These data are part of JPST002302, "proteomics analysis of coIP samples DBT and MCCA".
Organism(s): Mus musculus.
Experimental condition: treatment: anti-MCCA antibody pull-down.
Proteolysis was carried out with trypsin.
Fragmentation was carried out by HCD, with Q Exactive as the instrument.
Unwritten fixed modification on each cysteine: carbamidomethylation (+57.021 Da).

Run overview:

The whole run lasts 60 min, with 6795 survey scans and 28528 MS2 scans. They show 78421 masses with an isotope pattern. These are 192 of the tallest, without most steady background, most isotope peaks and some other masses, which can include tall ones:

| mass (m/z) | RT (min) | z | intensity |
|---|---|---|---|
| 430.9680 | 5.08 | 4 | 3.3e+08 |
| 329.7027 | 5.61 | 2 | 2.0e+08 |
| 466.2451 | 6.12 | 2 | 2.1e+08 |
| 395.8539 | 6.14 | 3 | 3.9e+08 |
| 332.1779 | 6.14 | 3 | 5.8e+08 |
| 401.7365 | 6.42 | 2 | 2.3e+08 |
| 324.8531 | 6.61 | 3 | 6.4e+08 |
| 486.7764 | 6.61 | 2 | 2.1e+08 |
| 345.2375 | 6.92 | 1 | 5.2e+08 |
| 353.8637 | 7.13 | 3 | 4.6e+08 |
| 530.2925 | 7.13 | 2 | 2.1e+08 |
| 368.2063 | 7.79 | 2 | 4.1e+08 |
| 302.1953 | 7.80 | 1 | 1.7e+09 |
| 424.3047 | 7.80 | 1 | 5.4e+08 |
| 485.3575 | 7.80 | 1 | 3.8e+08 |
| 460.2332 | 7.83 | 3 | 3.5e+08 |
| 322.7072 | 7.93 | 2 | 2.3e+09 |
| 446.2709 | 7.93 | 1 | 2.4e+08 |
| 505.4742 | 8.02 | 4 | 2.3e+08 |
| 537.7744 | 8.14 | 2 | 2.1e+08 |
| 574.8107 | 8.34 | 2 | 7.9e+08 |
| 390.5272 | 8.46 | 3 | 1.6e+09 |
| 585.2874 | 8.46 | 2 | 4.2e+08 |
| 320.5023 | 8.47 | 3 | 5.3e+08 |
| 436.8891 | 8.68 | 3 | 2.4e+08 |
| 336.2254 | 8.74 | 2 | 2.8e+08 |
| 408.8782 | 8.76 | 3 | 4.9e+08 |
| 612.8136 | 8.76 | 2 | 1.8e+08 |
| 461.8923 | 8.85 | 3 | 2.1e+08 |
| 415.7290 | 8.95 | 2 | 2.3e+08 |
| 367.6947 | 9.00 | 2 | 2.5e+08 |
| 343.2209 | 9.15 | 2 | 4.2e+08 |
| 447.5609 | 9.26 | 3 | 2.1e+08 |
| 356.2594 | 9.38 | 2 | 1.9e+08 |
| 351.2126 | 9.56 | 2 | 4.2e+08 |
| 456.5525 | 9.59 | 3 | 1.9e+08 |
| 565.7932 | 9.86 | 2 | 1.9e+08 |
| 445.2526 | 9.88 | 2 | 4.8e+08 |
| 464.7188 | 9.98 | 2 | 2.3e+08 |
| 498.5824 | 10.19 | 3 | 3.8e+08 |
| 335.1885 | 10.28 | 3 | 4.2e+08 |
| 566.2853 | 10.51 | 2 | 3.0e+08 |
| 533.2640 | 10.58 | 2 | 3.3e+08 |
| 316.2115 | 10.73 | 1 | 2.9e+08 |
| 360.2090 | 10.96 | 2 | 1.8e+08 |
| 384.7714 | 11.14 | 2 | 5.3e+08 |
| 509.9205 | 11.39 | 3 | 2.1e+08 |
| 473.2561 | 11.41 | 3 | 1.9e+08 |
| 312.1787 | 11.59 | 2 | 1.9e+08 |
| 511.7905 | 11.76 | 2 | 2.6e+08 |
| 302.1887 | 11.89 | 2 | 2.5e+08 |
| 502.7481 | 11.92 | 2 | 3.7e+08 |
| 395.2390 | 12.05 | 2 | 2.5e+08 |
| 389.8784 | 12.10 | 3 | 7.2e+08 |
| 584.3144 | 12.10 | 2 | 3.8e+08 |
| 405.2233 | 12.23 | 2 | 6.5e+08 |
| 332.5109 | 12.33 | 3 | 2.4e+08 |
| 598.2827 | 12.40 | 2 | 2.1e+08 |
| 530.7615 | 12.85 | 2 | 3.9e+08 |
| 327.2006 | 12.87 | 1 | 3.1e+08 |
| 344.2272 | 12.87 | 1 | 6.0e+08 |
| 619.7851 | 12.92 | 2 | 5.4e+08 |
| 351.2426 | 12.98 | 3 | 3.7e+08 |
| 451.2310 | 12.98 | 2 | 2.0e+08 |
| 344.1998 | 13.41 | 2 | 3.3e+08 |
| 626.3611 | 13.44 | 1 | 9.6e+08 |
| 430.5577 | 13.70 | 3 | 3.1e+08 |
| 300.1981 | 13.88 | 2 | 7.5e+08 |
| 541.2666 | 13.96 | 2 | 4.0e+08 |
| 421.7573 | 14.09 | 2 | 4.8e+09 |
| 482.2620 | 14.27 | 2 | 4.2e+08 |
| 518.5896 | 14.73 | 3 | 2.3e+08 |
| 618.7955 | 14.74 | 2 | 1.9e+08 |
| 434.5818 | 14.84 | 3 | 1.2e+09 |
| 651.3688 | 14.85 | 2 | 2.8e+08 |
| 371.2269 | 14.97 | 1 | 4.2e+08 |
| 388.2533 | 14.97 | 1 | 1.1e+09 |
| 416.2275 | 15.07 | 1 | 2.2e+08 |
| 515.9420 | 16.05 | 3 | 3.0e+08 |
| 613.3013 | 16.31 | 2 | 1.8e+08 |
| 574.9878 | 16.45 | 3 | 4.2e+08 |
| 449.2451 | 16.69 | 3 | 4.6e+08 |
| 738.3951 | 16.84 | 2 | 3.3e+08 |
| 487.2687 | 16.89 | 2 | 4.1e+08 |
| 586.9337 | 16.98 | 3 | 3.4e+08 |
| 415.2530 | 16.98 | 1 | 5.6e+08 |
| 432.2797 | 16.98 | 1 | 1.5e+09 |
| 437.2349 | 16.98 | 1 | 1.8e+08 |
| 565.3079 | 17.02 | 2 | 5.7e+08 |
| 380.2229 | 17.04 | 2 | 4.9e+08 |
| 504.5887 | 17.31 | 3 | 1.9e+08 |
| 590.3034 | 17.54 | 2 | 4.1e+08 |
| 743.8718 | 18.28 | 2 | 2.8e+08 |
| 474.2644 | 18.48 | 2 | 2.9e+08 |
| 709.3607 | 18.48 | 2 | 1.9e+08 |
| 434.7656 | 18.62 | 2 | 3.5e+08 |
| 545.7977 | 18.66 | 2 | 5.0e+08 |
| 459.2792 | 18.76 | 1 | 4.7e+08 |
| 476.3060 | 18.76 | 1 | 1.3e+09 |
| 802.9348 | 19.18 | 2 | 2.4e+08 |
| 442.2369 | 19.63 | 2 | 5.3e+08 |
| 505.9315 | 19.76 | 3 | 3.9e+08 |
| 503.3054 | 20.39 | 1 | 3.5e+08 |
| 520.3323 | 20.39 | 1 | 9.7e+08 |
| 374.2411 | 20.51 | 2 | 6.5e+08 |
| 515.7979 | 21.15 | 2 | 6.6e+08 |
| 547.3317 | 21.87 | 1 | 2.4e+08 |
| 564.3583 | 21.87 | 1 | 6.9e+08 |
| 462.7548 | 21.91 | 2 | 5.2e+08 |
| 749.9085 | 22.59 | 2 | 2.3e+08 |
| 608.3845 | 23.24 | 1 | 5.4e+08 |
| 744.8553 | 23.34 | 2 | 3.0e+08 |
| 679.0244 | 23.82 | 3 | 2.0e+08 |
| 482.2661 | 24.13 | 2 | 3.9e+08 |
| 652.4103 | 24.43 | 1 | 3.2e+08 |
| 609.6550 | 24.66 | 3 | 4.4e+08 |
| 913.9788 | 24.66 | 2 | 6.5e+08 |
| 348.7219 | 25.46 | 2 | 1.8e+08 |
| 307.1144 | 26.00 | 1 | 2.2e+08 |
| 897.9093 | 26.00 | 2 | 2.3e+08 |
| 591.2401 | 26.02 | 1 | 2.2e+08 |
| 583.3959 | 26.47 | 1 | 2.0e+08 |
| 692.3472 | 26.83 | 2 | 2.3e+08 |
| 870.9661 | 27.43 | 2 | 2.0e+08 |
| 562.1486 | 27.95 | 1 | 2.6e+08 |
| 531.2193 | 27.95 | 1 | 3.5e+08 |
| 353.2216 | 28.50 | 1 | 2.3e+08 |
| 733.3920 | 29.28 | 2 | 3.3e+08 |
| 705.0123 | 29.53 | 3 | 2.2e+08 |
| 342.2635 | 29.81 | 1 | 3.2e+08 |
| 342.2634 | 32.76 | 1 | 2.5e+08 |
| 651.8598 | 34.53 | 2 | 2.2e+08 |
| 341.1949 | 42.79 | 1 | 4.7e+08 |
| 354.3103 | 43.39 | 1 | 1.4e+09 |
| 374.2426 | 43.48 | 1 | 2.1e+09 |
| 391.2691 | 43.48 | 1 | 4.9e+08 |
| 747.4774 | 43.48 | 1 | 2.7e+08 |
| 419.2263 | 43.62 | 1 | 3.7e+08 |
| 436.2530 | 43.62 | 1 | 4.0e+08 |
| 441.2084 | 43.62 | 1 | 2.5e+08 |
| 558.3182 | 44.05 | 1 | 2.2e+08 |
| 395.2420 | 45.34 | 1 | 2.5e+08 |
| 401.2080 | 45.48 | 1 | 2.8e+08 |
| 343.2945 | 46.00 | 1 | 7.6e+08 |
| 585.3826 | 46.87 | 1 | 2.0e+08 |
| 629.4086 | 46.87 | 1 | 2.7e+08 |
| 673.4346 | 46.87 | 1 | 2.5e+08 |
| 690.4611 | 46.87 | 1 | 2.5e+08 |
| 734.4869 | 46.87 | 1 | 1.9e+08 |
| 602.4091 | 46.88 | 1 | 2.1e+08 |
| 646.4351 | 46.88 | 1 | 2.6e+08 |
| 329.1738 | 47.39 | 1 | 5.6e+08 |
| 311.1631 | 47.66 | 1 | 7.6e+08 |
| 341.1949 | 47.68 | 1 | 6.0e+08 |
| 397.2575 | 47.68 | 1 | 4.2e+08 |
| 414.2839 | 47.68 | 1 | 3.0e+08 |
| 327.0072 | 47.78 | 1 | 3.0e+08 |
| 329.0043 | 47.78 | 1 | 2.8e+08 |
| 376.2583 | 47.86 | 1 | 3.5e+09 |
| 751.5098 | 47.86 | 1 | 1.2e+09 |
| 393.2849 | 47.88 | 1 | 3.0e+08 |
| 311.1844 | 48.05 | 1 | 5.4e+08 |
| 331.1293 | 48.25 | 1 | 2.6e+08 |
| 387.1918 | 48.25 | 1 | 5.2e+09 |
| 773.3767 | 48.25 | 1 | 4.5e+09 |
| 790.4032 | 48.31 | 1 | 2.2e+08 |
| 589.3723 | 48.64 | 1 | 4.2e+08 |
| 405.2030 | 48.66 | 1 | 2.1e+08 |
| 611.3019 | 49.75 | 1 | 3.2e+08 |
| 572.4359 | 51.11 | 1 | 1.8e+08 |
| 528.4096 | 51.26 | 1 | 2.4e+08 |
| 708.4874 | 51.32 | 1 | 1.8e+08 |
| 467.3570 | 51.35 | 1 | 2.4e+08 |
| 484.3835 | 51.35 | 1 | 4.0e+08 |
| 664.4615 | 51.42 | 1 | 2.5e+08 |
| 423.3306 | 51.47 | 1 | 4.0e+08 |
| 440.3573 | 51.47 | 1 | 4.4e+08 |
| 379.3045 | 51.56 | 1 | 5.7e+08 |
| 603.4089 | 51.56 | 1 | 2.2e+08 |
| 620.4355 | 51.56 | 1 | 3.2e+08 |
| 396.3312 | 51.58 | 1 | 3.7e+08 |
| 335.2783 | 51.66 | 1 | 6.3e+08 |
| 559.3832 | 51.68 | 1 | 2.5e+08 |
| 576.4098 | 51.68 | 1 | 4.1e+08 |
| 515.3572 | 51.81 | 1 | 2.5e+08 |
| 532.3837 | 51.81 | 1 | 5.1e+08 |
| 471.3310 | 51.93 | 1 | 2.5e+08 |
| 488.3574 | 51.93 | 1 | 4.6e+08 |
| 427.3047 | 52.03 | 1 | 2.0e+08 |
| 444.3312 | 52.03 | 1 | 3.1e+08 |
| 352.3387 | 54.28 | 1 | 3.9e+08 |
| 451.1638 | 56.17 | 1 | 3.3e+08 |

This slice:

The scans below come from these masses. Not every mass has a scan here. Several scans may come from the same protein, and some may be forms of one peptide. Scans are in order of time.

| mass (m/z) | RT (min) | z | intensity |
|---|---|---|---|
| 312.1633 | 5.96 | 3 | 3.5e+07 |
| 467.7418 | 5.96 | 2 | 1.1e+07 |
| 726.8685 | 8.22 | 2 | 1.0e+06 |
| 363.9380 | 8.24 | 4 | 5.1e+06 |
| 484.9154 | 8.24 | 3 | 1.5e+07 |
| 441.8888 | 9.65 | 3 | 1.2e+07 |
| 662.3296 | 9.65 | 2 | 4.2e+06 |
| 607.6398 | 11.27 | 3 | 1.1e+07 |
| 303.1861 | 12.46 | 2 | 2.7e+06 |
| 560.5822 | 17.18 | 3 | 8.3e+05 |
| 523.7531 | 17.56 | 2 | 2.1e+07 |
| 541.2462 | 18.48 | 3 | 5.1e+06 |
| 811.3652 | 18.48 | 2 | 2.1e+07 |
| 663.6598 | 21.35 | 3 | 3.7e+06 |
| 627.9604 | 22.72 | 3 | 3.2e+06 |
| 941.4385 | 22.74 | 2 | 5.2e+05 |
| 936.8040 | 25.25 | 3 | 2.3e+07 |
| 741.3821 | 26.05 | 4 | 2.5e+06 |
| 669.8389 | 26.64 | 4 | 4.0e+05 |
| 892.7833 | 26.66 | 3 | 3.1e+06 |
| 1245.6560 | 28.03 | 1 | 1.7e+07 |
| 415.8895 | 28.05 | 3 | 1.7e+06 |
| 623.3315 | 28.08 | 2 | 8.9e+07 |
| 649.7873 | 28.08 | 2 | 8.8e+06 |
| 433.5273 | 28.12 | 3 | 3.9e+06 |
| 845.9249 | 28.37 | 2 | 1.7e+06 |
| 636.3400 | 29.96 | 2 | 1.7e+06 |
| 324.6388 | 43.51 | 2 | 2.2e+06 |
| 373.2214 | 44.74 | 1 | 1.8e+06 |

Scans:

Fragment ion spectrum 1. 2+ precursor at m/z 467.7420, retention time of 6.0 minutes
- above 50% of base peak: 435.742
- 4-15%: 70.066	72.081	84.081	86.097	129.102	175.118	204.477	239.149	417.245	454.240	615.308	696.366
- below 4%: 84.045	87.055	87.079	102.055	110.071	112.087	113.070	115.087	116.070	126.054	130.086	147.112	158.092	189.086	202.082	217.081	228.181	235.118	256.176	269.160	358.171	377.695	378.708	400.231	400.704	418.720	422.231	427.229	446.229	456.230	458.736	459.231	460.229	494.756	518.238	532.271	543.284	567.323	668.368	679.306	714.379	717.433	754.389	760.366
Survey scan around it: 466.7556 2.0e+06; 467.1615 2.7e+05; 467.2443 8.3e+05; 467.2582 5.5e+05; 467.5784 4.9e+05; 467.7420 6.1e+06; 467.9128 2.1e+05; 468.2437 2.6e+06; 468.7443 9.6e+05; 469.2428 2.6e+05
Assigned peaks:
72.08,immonium V
84.05,immonium E-H2O
86.10,immonium L/I
102.06,immonium E
112.09,immonium R-NH3
158.09,y1-NH3
175.12,y1
228.18,a2
239.15,b2-NH3
256.18,b2
417.25,y3
435.74,p-CH4SO(2+)
454.24,b4-CH4SO
458.74,p-H2O(2+)
459.23,p-NH3(2+)
518.24,b4
532.27,y4
567.32,b5-CH4SO
615.31,y5-CH4SO
679.31,y5
696.37,b6-CH4SO
760.37,b6
Leading candidate: VRM(+15.99)DLER
Reliability: 99%
Source protein: Myosin-6 (Myh6, Q02566) (or a close relative)

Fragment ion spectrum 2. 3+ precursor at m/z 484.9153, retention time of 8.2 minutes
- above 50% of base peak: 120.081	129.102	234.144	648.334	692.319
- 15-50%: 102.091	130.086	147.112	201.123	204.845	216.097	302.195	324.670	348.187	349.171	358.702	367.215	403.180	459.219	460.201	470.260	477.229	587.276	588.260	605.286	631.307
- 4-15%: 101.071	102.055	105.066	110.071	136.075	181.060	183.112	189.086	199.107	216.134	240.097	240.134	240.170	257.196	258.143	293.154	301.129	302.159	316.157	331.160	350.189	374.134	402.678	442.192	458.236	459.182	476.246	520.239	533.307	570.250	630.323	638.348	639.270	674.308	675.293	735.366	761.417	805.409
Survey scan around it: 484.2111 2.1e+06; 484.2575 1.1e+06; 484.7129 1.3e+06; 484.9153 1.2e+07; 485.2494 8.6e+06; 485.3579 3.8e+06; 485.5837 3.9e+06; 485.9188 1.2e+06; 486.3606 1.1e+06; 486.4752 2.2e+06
Assigned peaks:
101.07,immonium Q
102.06,immonium E
120.08,immonium F
129.10,b2(2+)
130.09,y1-NH3
147.11,y1
183.11,IS-H2O internal
201.12,IS internal
216.10,SQ internal
216.13,y2-H2O
234.14,y2
240.13,KE-H2O internal
240.17,b2-NH3
257.20,b2
258.14,KE internal
316.16,b5-NH3(2+)
324.67,b5(2+)
331.16,y3-H2O
349.17,y3
459.18,SQQN(+0.98) internal
459.22,y4-H2O
460.20,y4-NH3
477.23,y4
520.24,KEFD internal
533.31,b4
587.28,y5-H2O
588.26,y5-NH3
605.29,y5
630.32,b5-H2O
631.31,b5-NH3
648.33,b5
674.31,y6-H2O
675.29,y6-NH3
692.32,y6
761.42,b6
805.41,y7
Leading candidate: KKEFDISQQN(+0.98)SK
Reliability: 65%
Other candidates: KKEFDISQQ(+0.98)NSK (confidence 20%); KKEFDISQ(+0.98)QNSK (confidence 15%)
Source protein: Myosin-6 (Myh6, Q02566)

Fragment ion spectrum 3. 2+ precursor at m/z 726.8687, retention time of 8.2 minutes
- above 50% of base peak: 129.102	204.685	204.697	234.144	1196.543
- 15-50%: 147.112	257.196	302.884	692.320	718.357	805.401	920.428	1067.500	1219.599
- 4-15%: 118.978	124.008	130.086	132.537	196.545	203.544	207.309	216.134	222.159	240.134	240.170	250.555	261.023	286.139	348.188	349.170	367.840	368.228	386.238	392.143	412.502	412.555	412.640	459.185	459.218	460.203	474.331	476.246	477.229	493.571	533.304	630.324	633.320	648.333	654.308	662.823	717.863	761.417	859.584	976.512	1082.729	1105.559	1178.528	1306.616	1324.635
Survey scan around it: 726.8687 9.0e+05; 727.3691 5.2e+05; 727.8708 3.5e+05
Assigned peaks:
129.10,y1-H2O
130.09,y1-NH3
147.11,y1
216.13,y2-H2O
234.14,y2
240.17,b2-NH3
257.20,b2
349.17,y3
368.23,b3-H2O
386.24,b3
392.14,EFD internal
459.19,SQQN(+0.98) internal
459.22,y4-H2O
460.20,y4-NH3
477.23,y4
533.30,b4
630.32,b5-H2O
648.33,b5
654.31,y11-NH3(2+)
662.82,y11(2+)
692.32,y6
717.86,p-H2O(2+)
718.36,p-NH3(2+)
761.42,b6
805.40,y7
920.43,y8
976.51,b8
1067.50,y9
1178.53,y10-H2O
1196.54,y10
1219.60,b10
1306.62,b11
1324.64,y11
Leading candidate: KKEFDISQQN(+0.98)SK
Reliability: 90%
Other candidates: KKEFDISQQ(+0.98)NSK (confidence 5%)
Source protein: Myosin-6 (Myh6, Q02566)

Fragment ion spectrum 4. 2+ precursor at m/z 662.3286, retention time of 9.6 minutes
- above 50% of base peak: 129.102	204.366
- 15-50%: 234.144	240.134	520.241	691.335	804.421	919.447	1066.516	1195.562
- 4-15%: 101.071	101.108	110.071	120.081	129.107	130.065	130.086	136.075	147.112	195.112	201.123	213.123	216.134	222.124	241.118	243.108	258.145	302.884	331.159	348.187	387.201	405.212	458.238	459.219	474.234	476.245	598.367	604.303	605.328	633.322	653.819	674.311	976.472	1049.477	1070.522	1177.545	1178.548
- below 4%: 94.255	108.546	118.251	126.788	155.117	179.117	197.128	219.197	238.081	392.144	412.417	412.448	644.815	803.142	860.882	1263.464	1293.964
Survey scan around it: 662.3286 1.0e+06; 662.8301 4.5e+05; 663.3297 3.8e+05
Relative to scan 3, the neutral mass is about 129.08 Da lighter. Shared peaks include scan 3's y1 and y2. Shifted by that mass: scan 3's b11 to 1177.55 (b10 here), y11 to 1195.56 (y10 here).
Assigned peaks:
101.07,immonium Q
101.11,a1
120.08,immonium F
129.10,y1-H2O
130.09,y1-NH3
147.11,y1
201.12,IS internal
216.13,y2-H2O
234.14,y2
240.13,b2-H2O
241.12,b2-NH3
243.11,QN internal
258.15,b2
331.16,y3-NH3
348.19,y3
387.20,b3-H2O
392.14,EFD internal
405.21,b3
458.24,y4-H2O
459.22,y4-NH3
476.25,y4
520.24,b4
604.30,y5
605.33,a5
633.32,b5
653.82,p-NH3(2+)
674.31,y6-NH3
691.34,y6
804.42,y7
919.45,y8
976.47,b8
1066.52,y9
1177.55,b10
1178.55,b10 13C
1195.56,y10
Leading candidate: KEFDISQQNSK
Reliability: 99%
Source protein: Myosin-6 (Myh6, Q02566)

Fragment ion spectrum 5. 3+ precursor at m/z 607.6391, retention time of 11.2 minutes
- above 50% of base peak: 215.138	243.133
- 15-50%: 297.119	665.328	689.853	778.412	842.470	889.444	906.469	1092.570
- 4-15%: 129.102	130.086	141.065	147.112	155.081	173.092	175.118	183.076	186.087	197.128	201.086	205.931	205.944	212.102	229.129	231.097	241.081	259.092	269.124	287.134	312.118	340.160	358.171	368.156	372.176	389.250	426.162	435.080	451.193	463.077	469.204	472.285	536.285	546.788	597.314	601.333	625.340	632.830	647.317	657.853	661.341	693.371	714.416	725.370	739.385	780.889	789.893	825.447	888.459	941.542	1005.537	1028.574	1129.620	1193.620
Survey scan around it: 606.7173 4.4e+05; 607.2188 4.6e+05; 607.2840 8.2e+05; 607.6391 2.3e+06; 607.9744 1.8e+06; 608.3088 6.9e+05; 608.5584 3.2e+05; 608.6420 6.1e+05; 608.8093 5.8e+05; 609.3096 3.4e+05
Assigned peaks:
129.10,y1-H2O
130.09,y1-NH3
147.11,y1
155.08,AT-H2O internal
173.09,AT internal
183.08,EA-H2O internal
186.09,AGG internal
201.09,EA internal
215.14,a2
231.10,EE-CO internal
241.08,EE-H2O internal
243.13,b2
259.09,EE internal
287.13,GGAT internal
372.18,b3
389.25,y3
472.29,y4-CH4SO
536.29,y4
546.79,y9(2+)
597.31,y10(2+)
601.33,y5-CH4SO
632.83,y11(2+)
647.32,y5-H2O
657.85,y13-CH4SO(2+)
661.34,y12(2+)
665.33,y5
689.85,y13(2+)
693.37,y14-CH4SO(2+)
714.42,y6-CH4SO
725.37,y14(2+)
778.41,y6
780.89,y15-H2O(2+)
789.89,y15(2+)
842.47,y7-CH4SO
888.46,y7-H2O
889.44,y7-NH3
906.47,y7
941.54,y8-CH4SO
1005.54,y8
1028.57,y9-CH4SO
1092.57,y9
1129.62,y10-CH4SO
1193.62,y10
Leading candidate: LEEAGGATSVQIEM(+15.99)NKK
Reliability: 99%
Source protein: Myosin-6 (Myh6, Q02566) (or a close relative)

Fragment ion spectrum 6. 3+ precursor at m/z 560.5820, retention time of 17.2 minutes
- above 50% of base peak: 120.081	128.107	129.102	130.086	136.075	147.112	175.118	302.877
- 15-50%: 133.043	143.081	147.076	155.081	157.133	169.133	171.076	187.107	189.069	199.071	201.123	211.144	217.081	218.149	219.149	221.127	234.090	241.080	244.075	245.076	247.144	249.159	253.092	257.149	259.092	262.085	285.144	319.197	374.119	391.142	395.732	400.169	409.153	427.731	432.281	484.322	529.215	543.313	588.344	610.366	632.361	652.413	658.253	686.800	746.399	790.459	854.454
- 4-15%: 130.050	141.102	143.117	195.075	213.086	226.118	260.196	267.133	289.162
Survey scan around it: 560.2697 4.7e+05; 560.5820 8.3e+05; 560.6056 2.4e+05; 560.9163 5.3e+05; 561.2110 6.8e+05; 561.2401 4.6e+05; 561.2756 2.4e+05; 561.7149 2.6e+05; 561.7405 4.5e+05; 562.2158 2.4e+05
Assigned peaks:
128.11,a1
129.10,y1-H2O
130.09,y1-NH3
147.11,y1
201.12,y2-NH3
218.15,y2
257.15,a2
267.13,b2-H2O
285.14,b2
319.20,y3
374.12,EDE internal
400.17,b3
432.28,y4
529.22,b4
543.31,y5-H2O
632.36,y6
658.25,b5
746.40,y7
Leading candidate: (+42.01)-LEDEEEM(+15.99)NAELTAK
Reliability: 85%
Other candidates: something else (confidence 15%)
Source protein: Myosin-6 (Myh6, Q02566) (or a close relative)

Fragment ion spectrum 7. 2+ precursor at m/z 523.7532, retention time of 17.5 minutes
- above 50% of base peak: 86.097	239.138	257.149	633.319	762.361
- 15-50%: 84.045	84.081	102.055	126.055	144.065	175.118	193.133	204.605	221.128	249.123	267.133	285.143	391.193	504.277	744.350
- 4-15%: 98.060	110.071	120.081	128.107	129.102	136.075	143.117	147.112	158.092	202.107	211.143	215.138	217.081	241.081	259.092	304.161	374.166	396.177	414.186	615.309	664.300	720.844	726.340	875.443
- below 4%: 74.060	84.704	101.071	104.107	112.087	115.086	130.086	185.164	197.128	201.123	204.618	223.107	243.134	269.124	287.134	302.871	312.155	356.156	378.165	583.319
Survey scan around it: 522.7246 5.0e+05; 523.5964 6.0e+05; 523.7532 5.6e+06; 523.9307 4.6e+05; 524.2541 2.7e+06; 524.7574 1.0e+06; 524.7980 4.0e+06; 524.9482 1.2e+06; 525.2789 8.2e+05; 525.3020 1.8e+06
Assigned peaks:
84.05,immonium E-H2O
86.10,immonium L/I
102.06,immonium E
112.09,immonium R-NH3
144.07,a1
158.09,y1-NH3
175.12,y1
201.12,IS internal
215.14,LE-CO internal
217.08,SE internal
241.08,EE-H2O internal
243.13,LE internal
257.15,a2
259.09,EE internal
267.13,b2-H2O
285.14,b2
287.13,y2-NH3
304.16,y2
374.17,y3-NH3
391.19,y3
396.18,b3-H2O
414.19,b3
504.28,y4
615.31,y5-H2O
633.32,y5
744.35,y6-H2O
762.36,y6
875.44,y7
Leading candidate: (+42.01)-ELEEISER
Reliability: 45%
Other candidates: (+42.01)-ELEELSER (confidence 45%); something else (confidence 10%)
Source protein: Myosin-6 (Myh6, Q02566) (or a close relative)

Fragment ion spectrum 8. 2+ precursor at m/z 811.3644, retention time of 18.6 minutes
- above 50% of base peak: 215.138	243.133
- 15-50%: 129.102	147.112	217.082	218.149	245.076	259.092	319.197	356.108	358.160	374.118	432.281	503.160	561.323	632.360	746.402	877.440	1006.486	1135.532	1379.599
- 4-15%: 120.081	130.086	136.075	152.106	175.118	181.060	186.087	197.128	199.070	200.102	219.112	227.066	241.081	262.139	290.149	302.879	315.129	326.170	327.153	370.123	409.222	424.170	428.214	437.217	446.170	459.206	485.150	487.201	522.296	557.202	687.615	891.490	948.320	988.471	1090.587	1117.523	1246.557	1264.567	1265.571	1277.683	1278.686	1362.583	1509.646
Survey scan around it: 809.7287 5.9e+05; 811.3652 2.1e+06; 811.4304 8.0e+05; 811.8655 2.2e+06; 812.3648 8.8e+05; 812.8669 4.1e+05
Compared with scan 6, the neutral mass is about 58.01 Da lighter. The peaks in common include scan 6's y1, y2, y3, y4, y6 and y7.
Assigned peaks:
129.10,y1-H2O
130.09,y1-NH3
147.11,y1
186.09,NA internal
215.14,a2
217.08,ED-CO internal
218.15,y2
227.07,ED-H2O internal
241.08,EE-H2O internal
243.13,b2
245.08,ED internal
259.09,EE internal
315.13,NAE internal
319.20,y3
356.11,EDE-H2O internal
358.16,b3
374.12,EDE internal
428.21,NAEL internal
432.28,y4
446.17,EMNA internal
459.21,a4
487.20,b4
503.16,EDEE internal
561.32,y5
632.36,y6
746.40,y7
877.44,y8
988.47,y9-H2O
1006.49,y9
1117.52,y10-H2O
1135.53,y10
1246.56,y11-H2O
1264.57,y11
1265.57,y11 13C
1379.60,y12
Leading candidate: LEDEEEMNAELTAK
Reliability: 99%
Source protein: Myosin-6 (Myh6, Q02566) (or a close relative)

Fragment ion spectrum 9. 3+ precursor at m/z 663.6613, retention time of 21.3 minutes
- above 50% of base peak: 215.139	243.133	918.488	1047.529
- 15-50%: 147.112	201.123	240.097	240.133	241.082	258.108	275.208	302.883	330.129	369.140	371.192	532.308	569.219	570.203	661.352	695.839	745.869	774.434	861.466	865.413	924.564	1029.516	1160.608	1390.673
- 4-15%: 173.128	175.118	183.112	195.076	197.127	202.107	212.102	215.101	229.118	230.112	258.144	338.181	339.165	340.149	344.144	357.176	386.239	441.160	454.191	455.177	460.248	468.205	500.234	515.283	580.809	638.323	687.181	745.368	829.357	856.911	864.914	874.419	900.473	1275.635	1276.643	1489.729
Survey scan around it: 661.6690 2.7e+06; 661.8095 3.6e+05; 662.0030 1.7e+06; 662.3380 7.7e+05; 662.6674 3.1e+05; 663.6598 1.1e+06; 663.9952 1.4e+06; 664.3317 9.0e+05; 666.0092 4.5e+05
Assigned peaks:
147.11,y1
173.13,SL-CO internal
183.11,SL-H2O internal
201.12,SL internal
215.10,VD internal
215.14,a2
229.12,Q(+0.98)V internal
230.11,EQ-CO internal
240.10,EQ-H2O internal
243.13,b2
258.11,EQ internal
258.14,y4-NH3(2+)
275.21,y2
330.13,VDD internal
344.14,Q(+0.98)VD internal
357.18,QQ(+0.98)V internal
371.19,b3
386.24,y3-H2O
500.23,b4
515.28,y4-NH3
532.31,y4
580.81,y10(2+)
638.32,y11(2+)
661.35,y5
695.84,y12(2+)
745.37,y13(2+)
745.87,y13(2+) 13C
774.43,y6
829.36,b7
861.47,y7
864.91,y15-H2O(2+)
865.41,y15-NH3(2+)
900.47,y8-H2O
918.49,y8
1029.52,y9-H2O
1047.53,y9
1160.61,y10
1275.64,y11
1276.64,y11 13C
1390.67,y12
1489.73,y13
Leading candidate: LEQQ(+0.98)VDDLEGSLEQEKK
Reliability: 90%
Other candidates: LEQ(+0.98)QVDDLEGSLEQEKK (confidence 5%)
Source protein: Myosin-6 (Myh6, Q02566) (or a close relative)

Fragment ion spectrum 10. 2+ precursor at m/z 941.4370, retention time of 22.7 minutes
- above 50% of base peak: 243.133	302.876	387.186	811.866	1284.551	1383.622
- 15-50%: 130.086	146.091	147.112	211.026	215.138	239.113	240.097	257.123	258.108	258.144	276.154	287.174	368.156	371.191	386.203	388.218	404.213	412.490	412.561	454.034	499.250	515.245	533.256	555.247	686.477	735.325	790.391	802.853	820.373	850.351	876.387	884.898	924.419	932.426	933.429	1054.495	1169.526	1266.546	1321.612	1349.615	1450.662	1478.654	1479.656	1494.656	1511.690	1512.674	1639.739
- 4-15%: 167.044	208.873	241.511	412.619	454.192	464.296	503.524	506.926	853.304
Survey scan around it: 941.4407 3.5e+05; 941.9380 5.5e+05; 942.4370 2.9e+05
Against scan 9, the neutral mass is about 107.10 Da lighter. Recurring here: scan 9's b2, b3 and y1.
Assigned peaks:
130.09,y1-NH3
147.11,y1
215.14,a2
240.10,EQ-H2O internal
243.13,b2
257.12,QQ internal
258.11,EQ internal
258.14,y2-H2O
276.15,y2
371.19,b3
386.20,y3-H2O
387.19,y3-NH3
404.21,y3
499.25,b4
515.25,y4-H2O
533.26,y4
790.39,y7
811.87,y14-NH3(2+)
820.37,y14(2+)
876.39,y15-NH3(2+)
884.90,y15(2+)
932.43,p-H2O(2+)
1054.50,y9
1169.53,y10
1266.55,y11-H2O
1284.55,y11
1321.61,a12
1349.62,b12
1383.62,y12
1450.66,a13
1478.65,b13
1479.66,b13 13C
1494.66,y13-NH3
1511.69,y13
1639.74,y14
Leading candidate: LEQQVDDLEGSLEQEK, carrying a sodium ion in place of a proton (+21.982 Da) at an undetermined site
Reliability: 90%
Source protein: Myosin-6 (Myh6, Q02566) (or a close relative)

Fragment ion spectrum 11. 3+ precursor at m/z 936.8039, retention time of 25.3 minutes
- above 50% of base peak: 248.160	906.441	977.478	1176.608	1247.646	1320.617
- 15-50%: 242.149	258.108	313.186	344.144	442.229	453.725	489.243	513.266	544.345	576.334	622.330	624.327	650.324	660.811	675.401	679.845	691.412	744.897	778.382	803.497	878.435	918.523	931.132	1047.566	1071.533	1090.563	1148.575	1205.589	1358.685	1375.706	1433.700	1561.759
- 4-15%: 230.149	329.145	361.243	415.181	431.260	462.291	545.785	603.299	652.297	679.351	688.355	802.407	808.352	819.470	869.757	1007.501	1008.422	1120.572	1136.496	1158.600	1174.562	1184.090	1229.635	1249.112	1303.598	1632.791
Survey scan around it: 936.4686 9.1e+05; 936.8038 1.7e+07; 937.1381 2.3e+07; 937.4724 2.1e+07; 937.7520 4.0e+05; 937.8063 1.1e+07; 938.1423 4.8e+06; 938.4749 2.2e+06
Assigned peaks:
230.15,y2-H2O
242.15,LQ internal
248.16,y2
258.11,QE internal
313.19,b3
329.15,QEA internal
344.14,LDD internal
361.24,y3
415.18,ALDD internal
442.23,b4
453.73,b8(2+)
462.29,y4
489.24,b9(2+)
513.27,b5
545.79,b10(2+)
576.33,y5
603.30,b11(2+)
622.33,a6
624.33,y11(2+)
650.32,b6
652.30,b12-NH3(2+)
660.81,b12(2+)
675.40,y6
679.35,y12-H2O(2+)
679.85,y12-NH3(2+)
688.36,y12(2+)
744.90,y13(2+)
778.38,b7
802.41,y14(2+)
803.50,y7
906.44,b8
918.52,y8
931.13,p-NH3(3+)
977.48,b9
1007.50,y18-NH3(2+)
1047.57,y9
1071.53,y19-NH3(2+)
1090.56,b10
1148.58,y20(2+)
1158.60,y10-H2O
1176.61,y10
1184.09,y21(2+)
1205.59,b11
1229.64,y11-H2O
1247.65,y11
1303.60,b12-NH3
1320.62,b12
1358.69,y12-NH3
1375.71,y12
1433.70,b13
1561.76,b14
1632.79,b15
Leading candidate: ALQEAHQQALDDLQAEEDKVNTLTK
Reliability: 99%
Source protein: Myosin-6 (Myh6, Q02566) (or a close relative)

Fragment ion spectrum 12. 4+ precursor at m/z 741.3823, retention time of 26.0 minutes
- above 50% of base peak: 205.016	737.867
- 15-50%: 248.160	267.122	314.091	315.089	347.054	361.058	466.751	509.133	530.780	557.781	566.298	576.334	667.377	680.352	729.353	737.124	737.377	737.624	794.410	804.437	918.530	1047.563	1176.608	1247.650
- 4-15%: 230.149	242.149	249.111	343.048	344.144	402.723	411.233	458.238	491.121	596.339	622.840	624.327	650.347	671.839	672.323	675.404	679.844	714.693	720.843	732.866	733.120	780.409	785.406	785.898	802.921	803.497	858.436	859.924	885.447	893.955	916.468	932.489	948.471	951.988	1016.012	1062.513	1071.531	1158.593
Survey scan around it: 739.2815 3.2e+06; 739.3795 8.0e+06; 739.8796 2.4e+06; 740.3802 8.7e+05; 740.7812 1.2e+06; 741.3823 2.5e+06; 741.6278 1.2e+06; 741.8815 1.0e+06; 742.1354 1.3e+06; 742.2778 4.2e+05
Relative to scan 11, the neutral mass is about 154.11 Da heavier. Recurring here: scan 11's y5, y6, y7, y8, y9, y10, y11 and y11(2+). Moved by the same mass, divided by the ion's charge: that scan's b4 to 596.34 (b5 here), b5 to 667.38 (b6 here), b6 to 804.44 (b7 here), b7 to 932.49 (b8 here), b8(2+) to 530.78 (b9(2+) here).
Assigned peaks:
230.15,y2-H2O
242.15,LQ internal
248.16,y2
344.14,LDD internal
402.72,b7(2+)
458.24,b8-NH3(2+)
466.75,b8(2+)
530.78,b9(2+)
557.78,b10-NH3(2+)
566.30,b10(2+)
576.33,y5
596.34,b5
622.84,b11(2+)
624.33,y11(2+)
650.35,b6-NH3
667.38,b6
671.84,b12-NH3(2+)
675.40,y6
679.84,y12-NH3(2+)
680.35,b12(2+)
729.35,b13-NH3(2+)
737.12,p-NH3(4+)
737.38,p-NH3(4+) 13C
737.62,p-NH3(4+) 13C2
737.87,b13(2+)
785.41,b14-H2O(2+)
785.90,b14-NH3(2+)
794.41,b14(2+)
803.50,y7
804.44,b7
858.44,b15(2+)
859.92,y15(2+)
885.45,b16-NH3(2+)
893.96,b16(2+)
916.47,y16(2+)
918.53,y8
932.49,b8
951.99,y17(2+)
1016.01,y18(2+)
1047.56,y9
1071.53,y19-NH3(2+)
1158.59,y10-H2O
1176.61,y10
1247.65,y11
Leading candidate: (+26.02)-KALQEAHQQALDDLQAEEDKVNTLTK
Reliability: 90%
Source protein: Myosin-6 (Myh6, Q02566) (or a close relative)

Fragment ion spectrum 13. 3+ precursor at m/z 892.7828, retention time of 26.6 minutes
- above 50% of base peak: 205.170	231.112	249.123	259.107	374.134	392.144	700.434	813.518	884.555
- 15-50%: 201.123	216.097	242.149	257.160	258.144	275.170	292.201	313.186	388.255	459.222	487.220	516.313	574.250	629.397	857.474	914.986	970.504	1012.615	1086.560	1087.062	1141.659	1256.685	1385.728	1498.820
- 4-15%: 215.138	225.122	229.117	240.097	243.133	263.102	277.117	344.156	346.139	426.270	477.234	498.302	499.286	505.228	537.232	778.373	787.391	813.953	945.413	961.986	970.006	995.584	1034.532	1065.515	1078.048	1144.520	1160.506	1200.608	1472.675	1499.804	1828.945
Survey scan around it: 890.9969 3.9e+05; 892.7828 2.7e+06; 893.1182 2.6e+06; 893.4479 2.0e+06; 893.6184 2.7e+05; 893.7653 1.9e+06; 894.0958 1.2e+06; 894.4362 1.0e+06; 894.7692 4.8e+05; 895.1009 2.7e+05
Assigned peaks:
201.12,IS internal
215.14,IE-CO internal
216.10,SQ internal
225.12,IE-H2O internal
229.12,DI internal
242.15,LQ internal
243.13,IE internal
249.12,a2
257.16,y2-H2O
258.14,y2-NH3
259.11,b2-H2O
263.10,FD internal
275.17,y2
277.12,b2
313.19,QAL internal
344.16,SQQ internal
374.13,b3-H2O
388.26,y3
392.14,b3
426.27,LALQ internal
459.22,QN(+0.98)SK internal
477.23,a4
487.22,b4-H2O
498.30,y9-NH3(2+)
499.29,y4-NH3
505.23,b4
516.31,y4
574.25,b5-H2O
629.40,y5
700.43,y6
813.52,y7
813.95,y14(2+)
857.47,y15(2+)
884.56,y8
914.99,y16(2+)
970.01,y17-H2O(2+)
970.50,y17-NH3(2+)
995.58,y9-NH3
1012.62,y9
1034.53,y18-NH3(2+)
1078.05,y19-NH3(2+)
1086.56,y19(2+)
1087.06,y19(2+) 13C
1141.66,y10
1200.61,y21(2+)
1256.69,y11
1385.73,y12
1498.82,y13
1828.95,y16
Leading candidate: EFDISQQN(+0.98)SKIEDEQALALQLQK
Reliability: 95%
Source protein: Myosin-6 (Myh6, Q02566)

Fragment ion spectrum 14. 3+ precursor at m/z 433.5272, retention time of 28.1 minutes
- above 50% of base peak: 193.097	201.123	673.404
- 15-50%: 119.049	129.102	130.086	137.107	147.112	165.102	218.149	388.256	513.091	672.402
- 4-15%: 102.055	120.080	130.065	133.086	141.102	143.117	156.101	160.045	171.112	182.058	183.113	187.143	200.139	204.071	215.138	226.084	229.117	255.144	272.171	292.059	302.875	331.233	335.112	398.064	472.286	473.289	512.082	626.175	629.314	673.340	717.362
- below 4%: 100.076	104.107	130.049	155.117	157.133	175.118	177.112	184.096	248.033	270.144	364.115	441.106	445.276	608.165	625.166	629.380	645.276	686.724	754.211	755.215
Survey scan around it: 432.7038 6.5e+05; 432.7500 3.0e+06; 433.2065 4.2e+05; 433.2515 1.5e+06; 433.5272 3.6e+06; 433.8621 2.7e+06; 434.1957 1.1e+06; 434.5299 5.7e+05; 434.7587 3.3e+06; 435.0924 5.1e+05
Assigned peaks:
102.06,immonium E
129.10,y1-H2O
130.09,y1-NH3
147.11,y1
200.14,y2-H2O
201.12,a2
218.15,y2
229.12,b2
331.23,y3
512.08,b4
625.17,b5
754.21,b6
Leading candidate: DIDDLELTLAK with an iron(III) ion in place of three protons (+52.911 Da); the site is not settled
Reliability: 90%
Source protein: Myosin-6 (Myh6, Q02566) (or a close relative)

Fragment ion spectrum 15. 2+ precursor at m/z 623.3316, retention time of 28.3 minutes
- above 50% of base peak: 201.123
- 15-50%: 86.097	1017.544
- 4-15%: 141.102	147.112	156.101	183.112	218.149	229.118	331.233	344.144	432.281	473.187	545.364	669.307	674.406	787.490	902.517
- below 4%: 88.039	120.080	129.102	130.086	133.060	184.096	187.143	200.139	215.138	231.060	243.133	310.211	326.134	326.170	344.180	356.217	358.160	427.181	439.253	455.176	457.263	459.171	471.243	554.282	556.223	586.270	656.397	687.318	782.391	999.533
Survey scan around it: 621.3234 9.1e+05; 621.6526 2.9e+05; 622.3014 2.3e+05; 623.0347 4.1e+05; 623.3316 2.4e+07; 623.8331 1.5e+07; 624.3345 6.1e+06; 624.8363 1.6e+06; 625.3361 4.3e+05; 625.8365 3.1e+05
Compared with scan 14, this peptide measures about 52.91 Da lighter. The peaks in common include that scan's b2, y1, y2 and y3. Moved by the same mass: scan 14's b4 to 459.17.
Assigned peaks:
86.10,immonium L/I
88.04,a1
129.10,y1-H2O
130.09,y1-NH3
147.11,y1
187.14,LT-CO internal
200.14,y2-H2O
201.12,a2
215.14,LT internal
218.15,y2
229.12,b2
231.06,DD internal
243.13,LE internal
326.13,b3-H2O
326.17,ELT-H2O internal
331.23,y3
344.14,b3
344.18,ELT internal
356.22,LEL internal
358.16,DLE internal
432.28,y4
457.26,LELT internal
459.17,b4
471.24,DLEL internal
473.19,DDLE internal
545.36,y5
656.40,y6-H2O
674.41,y6
787.49,y7
902.52,y8
999.53,y9-H2O
1017.54,y9
Leading candidate: DIDDLELTLAK
Reliability: 99%
Source protein: Myosin-6 (Myh6, Q02566) (or a close relative)

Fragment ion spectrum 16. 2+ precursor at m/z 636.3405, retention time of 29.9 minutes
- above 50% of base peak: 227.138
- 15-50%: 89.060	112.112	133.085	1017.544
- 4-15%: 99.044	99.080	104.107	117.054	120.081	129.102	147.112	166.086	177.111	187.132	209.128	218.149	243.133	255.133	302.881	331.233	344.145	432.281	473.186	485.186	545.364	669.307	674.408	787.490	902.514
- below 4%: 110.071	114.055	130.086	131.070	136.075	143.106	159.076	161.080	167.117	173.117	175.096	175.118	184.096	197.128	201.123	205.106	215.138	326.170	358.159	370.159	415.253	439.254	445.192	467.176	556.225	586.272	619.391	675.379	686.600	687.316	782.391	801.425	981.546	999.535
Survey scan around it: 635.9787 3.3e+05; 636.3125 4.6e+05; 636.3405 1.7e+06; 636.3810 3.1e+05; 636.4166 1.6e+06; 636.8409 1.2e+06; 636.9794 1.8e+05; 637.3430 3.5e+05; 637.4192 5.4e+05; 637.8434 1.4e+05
Relative to scan 15, this peptide measures about 26.02 Da heavier. Shared peaks include scan 15's y2, y3, y4, y5, y6, y7, y8 and y9. Shifted by that mass: scan 15's b2 to 255.13, b3 to 370.16, b4 to 485.19.
Assigned peaks:
114.06,a1
129.10,y1-H2O
130.09,y1-NH3
147.11,y1
197.13,LT-H2O internal
201.12,y2-NH3
215.14,LT internal
218.15,y2
227.14,a2
243.13,LE internal
255.13,b2
331.23,y3
344.15,IDD internal
358.16,DLE internal
370.16,b3
415.25,y4-NH3
432.28,y4
467.18,b4-H2O
473.19,DDLE internal
485.19,b4
545.36,y5
674.41,y6
787.49,y7
902.51,y8
999.54,y9-H2O
1017.54,y9
Leading candidate: (+26.02)-DIDDLELTLAK
Reliability: 80%
Other candidates: something else (confidence 20%)
Source protein: Myosin-6 (Myh6, Q02566) (or a close relative), if the peptide is right

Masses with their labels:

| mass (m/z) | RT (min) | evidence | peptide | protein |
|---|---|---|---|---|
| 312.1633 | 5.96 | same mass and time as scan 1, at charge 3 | VRM(+15.99)DLER | Myh6 (or a close relative) |
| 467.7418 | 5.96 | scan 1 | VRM(+15.99)DLER | Myh6 (or a close relative) |
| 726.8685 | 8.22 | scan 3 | KKEFDISQQN(+0.98)SK (site uncertain) | Myh6 |
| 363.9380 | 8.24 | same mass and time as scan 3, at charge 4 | KKEFDISQQN(+0.98)SK (site uncertain) | Myh6 |
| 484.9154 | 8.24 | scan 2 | KKEFDISQQN(+0.98)SK (site uncertain) | Myh6 |
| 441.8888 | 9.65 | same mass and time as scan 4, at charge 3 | KEFDISQQNSK | Myh6 |
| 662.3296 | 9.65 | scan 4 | KEFDISQQNSK | Myh6 |
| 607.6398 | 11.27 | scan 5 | LEEAGGATSVQIEM(+15.99)NKK | Myh6 (or a close relative) |
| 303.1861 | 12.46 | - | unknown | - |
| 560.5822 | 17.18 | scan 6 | (+42.01)-LEDEEEM(+15.99)NAELTAK | Myh6 (or a close relative) |
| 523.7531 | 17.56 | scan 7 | (+42.01)-ELEEISER (I or L uncertain) | Myh6 (or a close relative) |
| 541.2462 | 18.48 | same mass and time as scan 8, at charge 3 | LEDEEEMNAELTAK | Myh6 (or a close relative) |
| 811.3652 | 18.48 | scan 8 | LEDEEEMNAELTAK | Myh6 (or a close relative) |
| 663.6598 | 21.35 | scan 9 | LEQQ(+0.98)VDDLEGSLEQEKK (site uncertain) | Myh6 (or a close relative) |
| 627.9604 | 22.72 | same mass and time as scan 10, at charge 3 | LEQQVDDLEGSLEQEK and a sodium ion in place of a proton (+21.982 Da), position not fixed by the fragments | Myh6 (or a close relative) |
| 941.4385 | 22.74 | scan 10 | LEQQVDDLEGSLEQEK with a sodium ion in place of a proton (+21.982 Da); the site is not settled | Myh6 (or a close relative) |
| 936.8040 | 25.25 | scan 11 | ALQEAHQQALDDLQAEEDKVNTLTK | Myh6 (or a close relative) |
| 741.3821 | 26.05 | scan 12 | (+26.02)-KALQEAHQQALDDLQAEEDKVNTLTK | Myh6 (or a close relative) |
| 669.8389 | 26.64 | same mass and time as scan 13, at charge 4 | EFDISQQN(+0.98)SKIEDEQALALQLQK | Myh6 |
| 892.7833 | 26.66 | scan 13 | EFDISQQN(+0.98)SKIEDEQALALQLQK | Myh6 |
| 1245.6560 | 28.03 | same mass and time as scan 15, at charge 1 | DIDDLELTLAK | Myh6 (or a close relative) |
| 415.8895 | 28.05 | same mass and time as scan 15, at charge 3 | DIDDLELTLAK | Myh6 (or a close relative) |
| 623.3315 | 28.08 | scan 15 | DIDDLELTLAK | Myh6 (or a close relative) |
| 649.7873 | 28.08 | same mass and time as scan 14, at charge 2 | DIDDLELTLAK with an iron(III) ion in place of three protons (+52.911 Da); the site is not settled | Myh6 (or a close relative) |
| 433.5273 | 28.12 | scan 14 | DIDDLELTLAK + an iron(III) ion in place of three protons (+52.911 Da) (site open) | Myh6 (or a close relative) |
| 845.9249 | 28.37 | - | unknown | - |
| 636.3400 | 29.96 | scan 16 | (+26.02)-DIDDLELTLAK (uncertain) | Myh6 (or a close relative), if the peptide is right |
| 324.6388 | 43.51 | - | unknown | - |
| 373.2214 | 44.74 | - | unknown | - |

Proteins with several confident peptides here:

- Scans 1, 2, 3, 4, 5, 6, 7, 8, 9, 10, 11, 12, 13, 14 and 15: 12 peptides of Myosin-6 (Myh6, Q02566). These scans cover residues 928-941, 955-965, 999-1024, 1029-1052, 1084-1108 and 1144-1168 of its 1938 residues. 9 of the peptides could also come from a close relative. Scan 16 may belong here too.